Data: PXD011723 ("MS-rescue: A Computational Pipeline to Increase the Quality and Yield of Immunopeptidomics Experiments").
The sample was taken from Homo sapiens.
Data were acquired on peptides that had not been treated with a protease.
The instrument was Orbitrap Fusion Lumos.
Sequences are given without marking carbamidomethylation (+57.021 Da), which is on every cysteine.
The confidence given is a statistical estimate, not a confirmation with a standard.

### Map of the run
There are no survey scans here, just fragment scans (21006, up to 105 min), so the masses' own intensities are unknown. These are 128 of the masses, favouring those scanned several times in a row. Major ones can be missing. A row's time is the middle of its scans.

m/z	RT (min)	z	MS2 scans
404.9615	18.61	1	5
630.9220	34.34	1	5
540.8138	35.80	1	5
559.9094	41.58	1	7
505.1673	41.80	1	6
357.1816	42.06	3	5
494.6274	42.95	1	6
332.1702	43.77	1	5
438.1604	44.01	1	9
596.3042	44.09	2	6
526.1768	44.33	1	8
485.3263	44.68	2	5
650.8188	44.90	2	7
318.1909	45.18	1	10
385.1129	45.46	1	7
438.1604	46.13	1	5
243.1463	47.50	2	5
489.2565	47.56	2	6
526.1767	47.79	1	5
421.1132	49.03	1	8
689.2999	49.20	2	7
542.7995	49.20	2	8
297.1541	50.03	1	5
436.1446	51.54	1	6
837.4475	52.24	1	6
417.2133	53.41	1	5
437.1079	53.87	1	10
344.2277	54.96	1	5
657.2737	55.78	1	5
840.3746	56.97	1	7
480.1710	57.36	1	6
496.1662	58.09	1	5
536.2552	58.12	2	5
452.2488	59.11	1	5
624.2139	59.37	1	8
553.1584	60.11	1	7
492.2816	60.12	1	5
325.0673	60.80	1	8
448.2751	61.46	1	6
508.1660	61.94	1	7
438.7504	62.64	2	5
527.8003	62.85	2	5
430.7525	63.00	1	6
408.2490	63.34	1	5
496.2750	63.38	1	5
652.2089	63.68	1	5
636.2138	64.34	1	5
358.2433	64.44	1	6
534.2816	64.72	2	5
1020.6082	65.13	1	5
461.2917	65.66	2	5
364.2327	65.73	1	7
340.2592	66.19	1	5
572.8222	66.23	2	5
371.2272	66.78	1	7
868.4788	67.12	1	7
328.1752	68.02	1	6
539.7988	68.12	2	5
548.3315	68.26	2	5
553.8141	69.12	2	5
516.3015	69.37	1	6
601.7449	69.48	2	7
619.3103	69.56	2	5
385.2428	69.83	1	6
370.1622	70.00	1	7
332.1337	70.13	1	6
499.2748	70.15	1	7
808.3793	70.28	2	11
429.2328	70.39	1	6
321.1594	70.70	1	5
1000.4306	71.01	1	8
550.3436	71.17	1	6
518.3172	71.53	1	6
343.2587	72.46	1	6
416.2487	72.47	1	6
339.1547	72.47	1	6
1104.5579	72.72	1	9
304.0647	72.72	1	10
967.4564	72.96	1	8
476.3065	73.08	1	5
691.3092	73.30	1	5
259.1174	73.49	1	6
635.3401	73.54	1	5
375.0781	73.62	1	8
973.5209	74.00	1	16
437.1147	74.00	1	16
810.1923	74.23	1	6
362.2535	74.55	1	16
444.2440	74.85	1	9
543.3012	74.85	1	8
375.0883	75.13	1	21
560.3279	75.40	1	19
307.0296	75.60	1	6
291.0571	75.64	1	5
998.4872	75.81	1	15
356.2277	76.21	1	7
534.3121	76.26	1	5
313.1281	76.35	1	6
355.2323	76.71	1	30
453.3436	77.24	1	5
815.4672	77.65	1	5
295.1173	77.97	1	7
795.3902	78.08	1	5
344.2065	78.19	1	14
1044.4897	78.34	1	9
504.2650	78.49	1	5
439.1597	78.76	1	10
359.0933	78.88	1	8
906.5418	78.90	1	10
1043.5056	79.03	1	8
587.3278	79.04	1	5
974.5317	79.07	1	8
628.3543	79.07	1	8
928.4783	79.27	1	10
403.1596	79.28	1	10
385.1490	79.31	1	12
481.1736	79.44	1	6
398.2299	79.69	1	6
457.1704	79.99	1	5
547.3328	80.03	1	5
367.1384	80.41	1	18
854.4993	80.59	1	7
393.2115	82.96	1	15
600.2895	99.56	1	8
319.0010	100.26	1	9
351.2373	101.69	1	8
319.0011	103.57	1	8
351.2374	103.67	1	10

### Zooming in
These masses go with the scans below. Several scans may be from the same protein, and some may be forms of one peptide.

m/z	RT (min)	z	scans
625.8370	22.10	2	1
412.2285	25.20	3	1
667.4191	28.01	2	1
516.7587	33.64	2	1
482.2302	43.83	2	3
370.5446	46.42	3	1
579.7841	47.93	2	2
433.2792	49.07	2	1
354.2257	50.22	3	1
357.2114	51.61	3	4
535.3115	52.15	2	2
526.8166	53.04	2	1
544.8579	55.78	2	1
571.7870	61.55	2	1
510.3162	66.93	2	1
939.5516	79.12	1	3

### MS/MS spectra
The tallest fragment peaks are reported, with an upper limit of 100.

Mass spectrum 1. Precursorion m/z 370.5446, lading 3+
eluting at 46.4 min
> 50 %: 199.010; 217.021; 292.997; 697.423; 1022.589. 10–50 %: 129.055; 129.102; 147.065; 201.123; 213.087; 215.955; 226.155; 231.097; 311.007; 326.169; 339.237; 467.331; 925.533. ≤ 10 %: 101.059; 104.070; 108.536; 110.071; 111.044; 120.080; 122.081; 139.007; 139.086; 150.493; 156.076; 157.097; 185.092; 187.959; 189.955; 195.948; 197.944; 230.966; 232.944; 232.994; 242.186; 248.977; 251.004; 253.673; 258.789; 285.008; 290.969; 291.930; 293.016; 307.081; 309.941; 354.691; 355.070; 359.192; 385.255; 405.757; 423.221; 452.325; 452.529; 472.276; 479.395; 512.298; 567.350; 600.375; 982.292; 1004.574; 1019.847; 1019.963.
Ion assignments:
y2: 231.097
y3: 359.192
y4: 472.276
y5: 600.375
y6: 697.423
y7^2: 405.757
y8: 925.533
y9: 1022.589
b2: 185.092
y2-18: 213.087
y9-18: 1004.574
a2: 157.097
internal PDL: 326.169
internal LPK: 339.237
internal PDLP: 423.221
internal LPKL: 452.325
internal PKLK: 467.331
Best match: SPDLPKLKPD
Posterior probability: 99%
Source protein: Albumin (ALB, P02769, Bos taurus), a common contaminant

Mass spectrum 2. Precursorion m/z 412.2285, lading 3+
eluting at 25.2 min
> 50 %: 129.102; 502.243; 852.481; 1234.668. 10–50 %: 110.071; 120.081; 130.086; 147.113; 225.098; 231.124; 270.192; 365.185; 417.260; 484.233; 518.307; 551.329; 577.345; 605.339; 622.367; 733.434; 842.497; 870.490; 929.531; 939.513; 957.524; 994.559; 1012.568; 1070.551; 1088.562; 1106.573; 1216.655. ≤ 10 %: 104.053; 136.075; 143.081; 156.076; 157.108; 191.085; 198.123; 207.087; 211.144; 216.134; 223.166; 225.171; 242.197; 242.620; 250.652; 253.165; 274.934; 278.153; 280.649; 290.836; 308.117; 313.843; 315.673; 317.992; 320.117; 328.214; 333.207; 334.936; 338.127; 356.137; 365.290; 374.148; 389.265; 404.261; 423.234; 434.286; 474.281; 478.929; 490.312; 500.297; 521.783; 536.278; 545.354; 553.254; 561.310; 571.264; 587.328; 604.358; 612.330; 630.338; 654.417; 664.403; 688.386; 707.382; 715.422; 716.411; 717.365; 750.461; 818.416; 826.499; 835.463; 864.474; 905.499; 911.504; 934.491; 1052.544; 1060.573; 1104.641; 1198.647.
Ion assignments:
y1: 147.113
y2: 278.153
y3: 365.185
y4: 502.243
y5: 630.338
y5^2: 315.673
y6: 717.365
y7: 818.416
b2: 270.192
b3: 417.260
b4: 518.307
b5: 605.339
b6: 733.434
b7: 870.490
b8: 957.524
b9: 1088.562
y1-18: 129.102
y1-17: 130.086
y4-18: 484.233
y4-18^2: 242.620
y5-18: 612.330
b2-17: 253.165
b4-18: 500.297
b4-18^2: 250.652
b5-18: 587.328
b6-18: 715.422
b6-17: 716.411
b7-18: 852.481
b8-18: 939.513
b9-18: 1070.551
b9-17^2: 536.278
a2: 242.197
a3: 389.265
a4: 490.312
a5: 577.345
a7: 842.497
a8: 929.531
a9: 1060.573
parent: 1234.668
internal SK-18: 198.123
internal HS-18: 207.087
internal SK: 216.134
internal HS: 225.098
internal HSM-18: 338.127
internal HSM: 356.137
imm M: 104.053
imm H: 110.071
imm F: 120.081
Best match: RLFTSKHSMK
Posterior probability: 99%
Source protein: Zinc finger protein ZXDC (ZXDC, Q2QGD7)
Looks chimeric with: RIFKHFTRK (3+, m/z 411.58): y3 404.261, b4 545.354, y4 551.329, y5 688.386

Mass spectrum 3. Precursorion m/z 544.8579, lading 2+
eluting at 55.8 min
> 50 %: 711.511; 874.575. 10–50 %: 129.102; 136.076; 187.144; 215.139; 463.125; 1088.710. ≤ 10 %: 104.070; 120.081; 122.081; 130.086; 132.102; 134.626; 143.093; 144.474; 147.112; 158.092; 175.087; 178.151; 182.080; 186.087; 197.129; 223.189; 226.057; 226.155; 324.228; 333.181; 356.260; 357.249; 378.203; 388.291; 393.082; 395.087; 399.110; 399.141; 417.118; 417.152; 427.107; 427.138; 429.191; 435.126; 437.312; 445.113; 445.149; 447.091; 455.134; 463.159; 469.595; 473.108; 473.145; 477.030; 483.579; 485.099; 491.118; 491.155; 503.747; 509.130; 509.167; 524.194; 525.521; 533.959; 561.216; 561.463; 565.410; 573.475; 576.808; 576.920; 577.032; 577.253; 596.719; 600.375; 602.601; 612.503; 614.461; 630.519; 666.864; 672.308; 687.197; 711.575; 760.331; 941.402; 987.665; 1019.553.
Ion assignments:
y1: 147.112
y3: 388.291
y5: 614.461
y6: 711.511
y6^2: 356.260
y7: 874.575
y8: 987.665
b2: 215.139
b3: 378.203
y1-18: 129.102
y1-17: 130.086
b2-18: 197.129
a2: 187.144
parent: 1088.710
internal PLL: 324.228
internal PLLI: 437.312
internal PLLIK: 565.410
imm Y: 136.076
Best match: TLYPLLIKK
Posterior probability: 99%
Source protein: snRNA-activating protein complex subunit 3 (SNAPC3, Q92966)

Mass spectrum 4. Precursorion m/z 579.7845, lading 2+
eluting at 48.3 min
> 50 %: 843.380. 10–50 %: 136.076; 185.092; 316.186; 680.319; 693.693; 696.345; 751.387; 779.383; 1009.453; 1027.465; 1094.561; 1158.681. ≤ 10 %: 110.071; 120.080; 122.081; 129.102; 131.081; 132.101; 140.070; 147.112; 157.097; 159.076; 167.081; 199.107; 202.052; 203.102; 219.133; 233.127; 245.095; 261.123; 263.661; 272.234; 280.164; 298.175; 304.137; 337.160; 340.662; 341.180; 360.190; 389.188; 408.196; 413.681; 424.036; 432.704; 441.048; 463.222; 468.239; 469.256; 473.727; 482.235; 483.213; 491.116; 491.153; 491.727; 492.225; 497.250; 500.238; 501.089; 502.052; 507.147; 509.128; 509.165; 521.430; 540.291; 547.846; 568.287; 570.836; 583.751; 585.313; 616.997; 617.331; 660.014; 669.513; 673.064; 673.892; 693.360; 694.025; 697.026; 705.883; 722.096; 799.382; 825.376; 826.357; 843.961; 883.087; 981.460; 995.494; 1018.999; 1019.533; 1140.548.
Ion assignments:
y1: 132.101
y2: 219.133
y3: 316.186
y4: 463.222
y7: 799.382
y9: 995.494
b2: 261.123
b3: 360.190
b4: 497.250
b5: 568.287
b6: 696.345
b7: 843.380
b9: 1027.465
y3-18: 298.175
b7-64: 779.383
b7-18: 825.376
b7-17: 826.357
b7-17^2: 413.681
b9-18: 1009.453
a2: 233.127
a4: 469.256
a5: 540.291
internal PS-28: 157.097
internal PS-18: 167.081
internal PS: 185.092
internal M[Oxidation]P: 245.095
internal HAQ: 337.160
internal PVHAQM[Oxidation]: 680.319
imm H: 110.071
imm Y: 136.076
Best match: YPVHAQM[Oxidation]PSL
Posterior probability: 99%
Source protein: Phosphatidylinositol 3-kinase regulatory subunit gamma (PIK3R3, Q92569)

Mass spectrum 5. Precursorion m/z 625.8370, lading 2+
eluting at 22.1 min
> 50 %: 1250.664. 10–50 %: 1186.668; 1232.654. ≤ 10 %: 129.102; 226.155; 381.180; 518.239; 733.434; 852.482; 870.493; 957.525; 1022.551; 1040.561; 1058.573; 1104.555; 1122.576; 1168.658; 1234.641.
Relative to scan 2, the neutral mass is about 16.00 Da heavier. Recurring here: scan 2's b6, b7 and b8. Shifted by that mass: scan 2's b9 to 1104.555, y3 to 381.180, y4 to 518.239.
Ion assignments:
y3: 381.180
y4: 518.239
b6: 733.434
b7: 870.493
b8: 957.525
b9: 1104.555
y1-18: 129.102
b7-18: 852.482
b9-64: 1040.561
parent: 1250.664
Best match: RLFTSKHSM[Oxidation]K
Posterior probability: 90%
Source protein: Zinc finger protein ZXDC (ZXDC, Q2QGD7)

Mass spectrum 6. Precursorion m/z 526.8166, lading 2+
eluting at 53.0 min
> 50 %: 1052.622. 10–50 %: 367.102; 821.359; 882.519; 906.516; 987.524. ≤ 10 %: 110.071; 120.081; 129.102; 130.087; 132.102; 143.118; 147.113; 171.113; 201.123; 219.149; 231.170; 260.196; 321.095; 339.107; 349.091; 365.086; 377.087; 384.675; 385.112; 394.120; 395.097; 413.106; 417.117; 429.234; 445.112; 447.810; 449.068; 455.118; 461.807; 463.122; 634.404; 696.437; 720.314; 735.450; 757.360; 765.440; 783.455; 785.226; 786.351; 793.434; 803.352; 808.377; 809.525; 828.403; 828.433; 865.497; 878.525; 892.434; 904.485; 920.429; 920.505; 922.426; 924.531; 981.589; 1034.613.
Ion assignments:
y1: 147.113
y2: 260.196
y5: 634.404
y6: 735.450
y7: 882.519
y8: 981.589
b2: 171.113
b7: 793.434
b8: 906.516
y1-18: 129.102
y1-17: 130.087
y7-17: 865.497
a2: 143.118
a7: 765.440
a8: 878.525
parent: 1052.622
imm F: 120.081
Best match: AVFTRFALK
Posterior probability: 99%
Source protein: Constitutive coactivator of peroxisome proliferator-activated receptor gamma (FAM120B, Q96EK7)

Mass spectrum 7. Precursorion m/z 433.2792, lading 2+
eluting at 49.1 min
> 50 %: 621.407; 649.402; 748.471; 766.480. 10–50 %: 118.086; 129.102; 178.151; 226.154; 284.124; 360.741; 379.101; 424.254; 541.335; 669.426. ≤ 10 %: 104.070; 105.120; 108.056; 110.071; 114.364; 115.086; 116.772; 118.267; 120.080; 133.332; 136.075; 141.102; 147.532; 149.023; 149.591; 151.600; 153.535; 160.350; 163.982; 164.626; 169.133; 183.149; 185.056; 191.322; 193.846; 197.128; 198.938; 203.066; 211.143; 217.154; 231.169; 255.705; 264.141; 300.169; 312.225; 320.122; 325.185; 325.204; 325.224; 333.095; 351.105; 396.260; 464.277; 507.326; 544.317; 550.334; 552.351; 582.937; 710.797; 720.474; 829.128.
Ion assignments:
y1: 118.086
y2: 217.154
y6: 541.335
y7: 669.426
y8: 766.480
b2: 197.128
b3: 325.224
b7: 649.402
b7^2: 325.204
b8: 748.471
a2: 169.133
a7: 621.407
a8: 720.474
internal PI-28: 183.149
internal PI: 211.143
internal PK: 226.154
internal PIGG: 325.185
internal KPIG: 396.260
internal PIGGV: 424.254
internal PKPIGG: 550.334
Best match: VPKPIGGVV
Posterior probability: 99%
Source protein: Cleavage and polyadenylation specificity factor subunit 1 (CPSF1, Q10570)

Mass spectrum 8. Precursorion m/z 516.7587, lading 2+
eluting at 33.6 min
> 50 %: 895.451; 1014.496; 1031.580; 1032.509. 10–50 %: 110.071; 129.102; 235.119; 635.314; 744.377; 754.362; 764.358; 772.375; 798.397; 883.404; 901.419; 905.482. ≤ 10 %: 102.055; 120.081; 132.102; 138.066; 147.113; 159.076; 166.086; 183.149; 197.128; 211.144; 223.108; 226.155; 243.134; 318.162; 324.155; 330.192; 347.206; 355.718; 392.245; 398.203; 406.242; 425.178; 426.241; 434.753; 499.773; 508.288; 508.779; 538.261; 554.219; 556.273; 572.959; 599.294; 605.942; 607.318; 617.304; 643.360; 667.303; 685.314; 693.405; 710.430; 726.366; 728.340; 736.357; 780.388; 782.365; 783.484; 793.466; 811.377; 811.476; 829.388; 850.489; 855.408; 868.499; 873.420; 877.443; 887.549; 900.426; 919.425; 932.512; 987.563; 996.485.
Ion assignments:
y1: 132.102
y3: 398.203
y5: 556.273
y6: 685.314
y7: 798.397
y8: 895.451
b2: 235.119
b6: 635.314
b6^2: 318.162
b7: 772.375
b8: 901.419
y2-18: 243.134
y5-18: 538.261
y6-18: 667.303
y7-18: 780.388
y8-18: 877.443
b3-18: 330.192
b6-18: 617.304
b7-18: 754.362
b8-18: 883.404
a6: 607.318
a7: 744.377
a8: 873.420
parent: 1032.509
internal EGTH: 425.178
imm E: 102.055
imm H: 110.071
Best match: HPLEGTHEL
Posterior probability: 99%
Source protein: Zinc finger CCCH domain-containing protein 7A (ZC3H7A, Q8IWR0)
Looks chimeric with: KPRSLQTGF (2+, m/z 517.29): y1 166.086, y2 223.108, b2 226.155, y3 324.155, b6 710.430, b7 811.476, b8 868.499, y8 905.482

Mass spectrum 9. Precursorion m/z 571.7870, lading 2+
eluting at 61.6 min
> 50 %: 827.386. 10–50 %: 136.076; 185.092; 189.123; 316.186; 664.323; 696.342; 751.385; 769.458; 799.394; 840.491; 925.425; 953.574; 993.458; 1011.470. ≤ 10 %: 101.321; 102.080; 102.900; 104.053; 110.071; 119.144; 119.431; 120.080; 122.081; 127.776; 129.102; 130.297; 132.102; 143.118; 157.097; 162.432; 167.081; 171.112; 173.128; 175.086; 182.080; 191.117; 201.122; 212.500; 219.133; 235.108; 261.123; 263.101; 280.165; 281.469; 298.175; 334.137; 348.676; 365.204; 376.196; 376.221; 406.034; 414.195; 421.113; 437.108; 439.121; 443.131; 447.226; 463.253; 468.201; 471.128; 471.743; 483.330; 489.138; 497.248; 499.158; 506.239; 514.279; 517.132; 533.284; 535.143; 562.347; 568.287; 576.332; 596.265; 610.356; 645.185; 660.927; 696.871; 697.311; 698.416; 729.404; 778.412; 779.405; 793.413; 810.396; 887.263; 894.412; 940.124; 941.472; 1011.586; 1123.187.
Compared with scan 4, this peptide measures about 15.99 Da lighter. The peaks in common include scan 4's b2, b4, b5, b6, y1, y2 and y3. Shifted by that mass: that scan's b7 to 827.386, b9 to 1011.470, y4 to 447.226.
Ion assignments:
y1: 132.102
y2: 219.133
y3: 316.186
y4: 447.226
b2: 261.123
b4: 497.248
b5: 568.287
b6: 696.342
b6^2: 348.676
b7: 827.386
b7^2: 414.195
b9: 1011.470
b9^2: 506.239
y2-18: 201.122
y3-18: 298.175
b9-18: 993.458
a7: 799.394
internal HAQM: 468.201
internal PVHAQ: 533.284
internal PVHAQM: 664.323
imm M: 104.053
imm H: 110.071
imm Y: 136.076
Best match: YPVHAQMPSL
Posterior probability: 99%
Source protein: Phosphatidylinositol 3-kinase regulatory subunit gamma (PIK3R3, Q92569)

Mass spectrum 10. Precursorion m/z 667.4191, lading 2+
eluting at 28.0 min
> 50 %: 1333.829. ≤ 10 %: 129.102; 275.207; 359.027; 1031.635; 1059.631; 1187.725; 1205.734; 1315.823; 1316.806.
Ion assignments:
y2: 275.207
b9: 1059.631
b10: 1187.725
y1-18: 129.102
a9: 1031.635
parent: 1333.829
Best match: RIYSQKIGIKK
Posterior probability: 60%
Other candidates: KVAQLRSLYKK - 10%
Source protein: Elongation factor-like GTPase 1 (EFL1, Q7Z2Z2), if the peptide is right

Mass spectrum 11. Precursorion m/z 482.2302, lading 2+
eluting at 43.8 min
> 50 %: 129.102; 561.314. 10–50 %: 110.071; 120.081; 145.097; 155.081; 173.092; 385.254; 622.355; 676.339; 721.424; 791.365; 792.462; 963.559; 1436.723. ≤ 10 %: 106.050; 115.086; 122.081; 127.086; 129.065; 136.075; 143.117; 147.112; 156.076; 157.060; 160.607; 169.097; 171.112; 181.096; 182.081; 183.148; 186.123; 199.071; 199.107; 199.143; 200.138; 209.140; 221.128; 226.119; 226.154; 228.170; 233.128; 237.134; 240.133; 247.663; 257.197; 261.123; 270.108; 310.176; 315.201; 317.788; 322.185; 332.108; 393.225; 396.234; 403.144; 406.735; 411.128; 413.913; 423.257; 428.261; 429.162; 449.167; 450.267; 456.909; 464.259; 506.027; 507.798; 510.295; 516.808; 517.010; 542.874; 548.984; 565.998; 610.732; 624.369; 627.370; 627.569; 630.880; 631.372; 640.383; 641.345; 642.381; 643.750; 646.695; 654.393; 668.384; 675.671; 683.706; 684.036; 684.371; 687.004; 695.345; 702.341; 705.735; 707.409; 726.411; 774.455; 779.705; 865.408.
Ion assignments:
y2: 322.185
y3: 393.225
y4: 464.259
y5: 561.314
y6: 676.339
y7: 791.365
b2: 173.092
b4: 403.144
b2-18: 155.081
b3-18: 270.108
a2: 145.097
internal PAA: 240.133
internal TDD: 332.108
internal PAAR: 396.234
internal TDDP: 429.162
imm F: 120.081
Best match: ATDDPAARF
Posterior probability: 99%
Source protein: Dipeptidyl peptidase 9 (DPP9, Q86TI2)
Looks chimeric with: ATAVAQLYK (2+, m/z 482.78): y1 147.112, y2 310.176, y3 423.257, y5 622.355, y6 721.424, y7 792.462

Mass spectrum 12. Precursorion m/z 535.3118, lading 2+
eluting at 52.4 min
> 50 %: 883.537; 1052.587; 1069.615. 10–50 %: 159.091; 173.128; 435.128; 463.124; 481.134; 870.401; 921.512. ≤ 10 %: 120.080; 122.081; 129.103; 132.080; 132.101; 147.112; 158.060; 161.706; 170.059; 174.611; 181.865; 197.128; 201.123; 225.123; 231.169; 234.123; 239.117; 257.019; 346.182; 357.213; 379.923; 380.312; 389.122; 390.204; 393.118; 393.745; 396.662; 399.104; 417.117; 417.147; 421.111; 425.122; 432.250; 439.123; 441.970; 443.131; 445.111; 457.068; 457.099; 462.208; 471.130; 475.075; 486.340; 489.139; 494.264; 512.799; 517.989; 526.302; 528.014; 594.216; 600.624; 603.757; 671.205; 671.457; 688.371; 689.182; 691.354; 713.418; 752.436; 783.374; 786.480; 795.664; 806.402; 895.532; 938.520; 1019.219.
Ion assignments:
y1: 132.101
y2: 231.169
y4: 486.340
y6: 671.457
y7: 786.480
y7^2: 393.745
y8: 883.537
b8: 938.520
parent-18^2: 526.302
parent: 1069.615
imm W: 159.091
Best match: WPDGKRVVL
Posterior probability: 99%
Source protein: S-adenosylhomocysteine hydrolase-like protein 1 (AHCYL1, O43865)

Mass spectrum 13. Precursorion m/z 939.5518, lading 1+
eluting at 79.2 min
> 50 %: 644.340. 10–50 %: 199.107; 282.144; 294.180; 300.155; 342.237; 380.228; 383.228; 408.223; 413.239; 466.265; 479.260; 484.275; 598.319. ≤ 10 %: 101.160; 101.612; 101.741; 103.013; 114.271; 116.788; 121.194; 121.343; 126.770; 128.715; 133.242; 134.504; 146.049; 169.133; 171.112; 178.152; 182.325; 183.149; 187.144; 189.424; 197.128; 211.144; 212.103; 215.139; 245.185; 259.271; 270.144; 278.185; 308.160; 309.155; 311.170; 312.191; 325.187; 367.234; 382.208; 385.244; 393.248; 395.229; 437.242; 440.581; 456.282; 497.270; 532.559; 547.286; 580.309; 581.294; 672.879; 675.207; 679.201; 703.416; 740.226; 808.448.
Ion assignments:
y2: 245.185
y3: 342.237
y4: 456.282
b2: 199.107
b3: 300.155
b4: 413.239
b5: 484.275
b6: 598.319
b8: 808.448
b4-18: 395.229
b5-18: 466.265
b6-18: 580.309
b6-17: 581.294
a2: 171.112
a4: 385.244
internal PTI-18: 294.180
internal PTI: 312.191
internal NPI: 325.187
internal PTIA: 383.228
internal PTIAN: 497.270
Best match: TPTIANPIL
Posterior probability: 99%
Source protein: General transcription and DNA repair factor IIH helicase subunit XPD (ERCC2, P18074)

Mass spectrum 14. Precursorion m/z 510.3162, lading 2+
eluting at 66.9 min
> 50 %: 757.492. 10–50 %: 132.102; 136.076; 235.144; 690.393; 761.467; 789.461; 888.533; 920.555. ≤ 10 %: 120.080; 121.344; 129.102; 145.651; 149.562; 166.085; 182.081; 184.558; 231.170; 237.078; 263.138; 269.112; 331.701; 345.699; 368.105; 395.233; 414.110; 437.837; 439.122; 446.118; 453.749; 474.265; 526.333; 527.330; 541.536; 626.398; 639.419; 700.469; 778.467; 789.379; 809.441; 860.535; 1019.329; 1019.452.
Ion assignments:
y1: 132.102
y2: 231.170
y6: 700.469
y7: 757.492
y8: 920.555
b2: 263.138
b6: 690.393
b6^2: 345.699
b7: 789.461
b7^2: 395.233
b8: 888.533
a2: 235.144
a7: 761.467
a8: 860.535
imm Y: 136.076
Best match: VYGTRLVVL
Posterior probability: 99%
Source protein: Cleavage and polyadenylation specificity factor subunit 1 (CPSF1, Q10570)

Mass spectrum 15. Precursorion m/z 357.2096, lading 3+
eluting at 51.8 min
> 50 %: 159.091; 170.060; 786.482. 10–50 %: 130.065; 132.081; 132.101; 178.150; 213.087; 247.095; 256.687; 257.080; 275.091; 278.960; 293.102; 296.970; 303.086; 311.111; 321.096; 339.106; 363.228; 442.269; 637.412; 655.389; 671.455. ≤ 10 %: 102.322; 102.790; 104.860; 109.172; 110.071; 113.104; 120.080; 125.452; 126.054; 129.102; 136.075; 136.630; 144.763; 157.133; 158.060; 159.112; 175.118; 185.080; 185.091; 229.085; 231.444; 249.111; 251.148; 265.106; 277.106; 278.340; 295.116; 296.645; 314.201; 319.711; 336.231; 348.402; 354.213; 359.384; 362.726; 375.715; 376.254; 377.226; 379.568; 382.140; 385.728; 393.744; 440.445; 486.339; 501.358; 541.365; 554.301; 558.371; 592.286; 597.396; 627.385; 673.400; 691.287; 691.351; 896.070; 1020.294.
The same neutral mass as scan 12, in a different charge state. Recurring here: scan 12's y1, y4, y6, y7 and y7^2.
Ion assignments:
y1: 132.101
y4: 486.339
y6: 671.455
y6^2: 336.231
y7: 786.482
y7^2: 393.744
y8^2: 442.269
internal PDGKR: 554.301
imm W: 159.091
Best match: WPDGKRVVL
Posterior probability: 99%
Source protein: S-adenosylhomocysteine hydrolase-like protein 1 (AHCYL1, O43865)

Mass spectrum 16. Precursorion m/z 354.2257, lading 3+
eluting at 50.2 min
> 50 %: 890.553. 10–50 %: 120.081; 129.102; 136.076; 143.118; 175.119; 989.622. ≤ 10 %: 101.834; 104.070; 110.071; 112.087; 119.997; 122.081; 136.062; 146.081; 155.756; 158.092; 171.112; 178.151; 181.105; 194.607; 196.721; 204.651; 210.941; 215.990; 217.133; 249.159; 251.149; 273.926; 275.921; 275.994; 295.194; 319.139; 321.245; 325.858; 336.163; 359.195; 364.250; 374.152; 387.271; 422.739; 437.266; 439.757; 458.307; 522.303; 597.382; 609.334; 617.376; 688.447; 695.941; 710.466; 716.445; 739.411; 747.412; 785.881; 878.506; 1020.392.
Ion assignments:
y1: 175.119
y3: 387.271
y4: 458.307
y6^2: 364.250
y7: 890.553
y8: 989.622
b2: 171.112
y1-17: 158.092
y5-17: 597.382
y6-17: 710.466
y7-17^2: 437.266
a2: 143.118
imm R-17: 112.087
imm Y: 136.076
Best match: AVYLRALVR
Posterior probability: 99%
Source protein: Zinc finger CCCH domain-containing protein 7A (ZC3H7A, Q8IWR0)

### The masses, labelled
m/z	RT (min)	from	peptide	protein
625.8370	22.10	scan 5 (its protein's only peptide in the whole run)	RLFTSKHSM[Oxidation]K	ZXDC (rests on one peptide)
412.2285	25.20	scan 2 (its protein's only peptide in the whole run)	RLFTSKHSMK	ZXDC (rests on one peptide)
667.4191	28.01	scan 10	RIYSQKIGIKK (uncertain)	EFL1, if the peptide is right
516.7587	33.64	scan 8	HPLEGTHEL	ZC3H7A
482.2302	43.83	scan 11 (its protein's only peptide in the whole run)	ATDDPAARF	DPP9 (rests on one peptide)
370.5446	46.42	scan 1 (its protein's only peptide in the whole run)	SPDLPKLKPD	ALB of Bos taurus, a contaminant (rests on one peptide)
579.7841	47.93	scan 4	YPVHAQM[Oxidation]PSL	PIK3R3
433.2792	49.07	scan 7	VPKPIGGVV	CPSF1
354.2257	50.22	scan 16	AVYLRALVR	ZC3H7A
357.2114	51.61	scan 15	WPDGKRVVL	AHCYL1
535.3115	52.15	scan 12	WPDGKRVVL	AHCYL1
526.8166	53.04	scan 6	AVFTRFALK	FAM120B
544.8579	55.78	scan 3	TLYPLLIKK	SNAPC3
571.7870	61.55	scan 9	YPVHAQMPSL	PIK3R3
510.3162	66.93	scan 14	VYGTRLVVL	CPSF1
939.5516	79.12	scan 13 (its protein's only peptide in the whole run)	TPTIANPIL	ERCC2 (rests on one peptide)

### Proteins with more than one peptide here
- Scans 7 and 14: 2 peptides of Cleavage and polyadenylation specificity factor subunit 1 (CPSF1, Q10570). These scans cover residues 154-162 and 271-279 of its 1443 residues.
- Scans 8 and 16: 2 peptides of Zinc finger CCCH domain-containing protein 7A (ZC3H7A, Q8IWR0). These scans cover residues 36-44 and 434-442 of its 971 residues.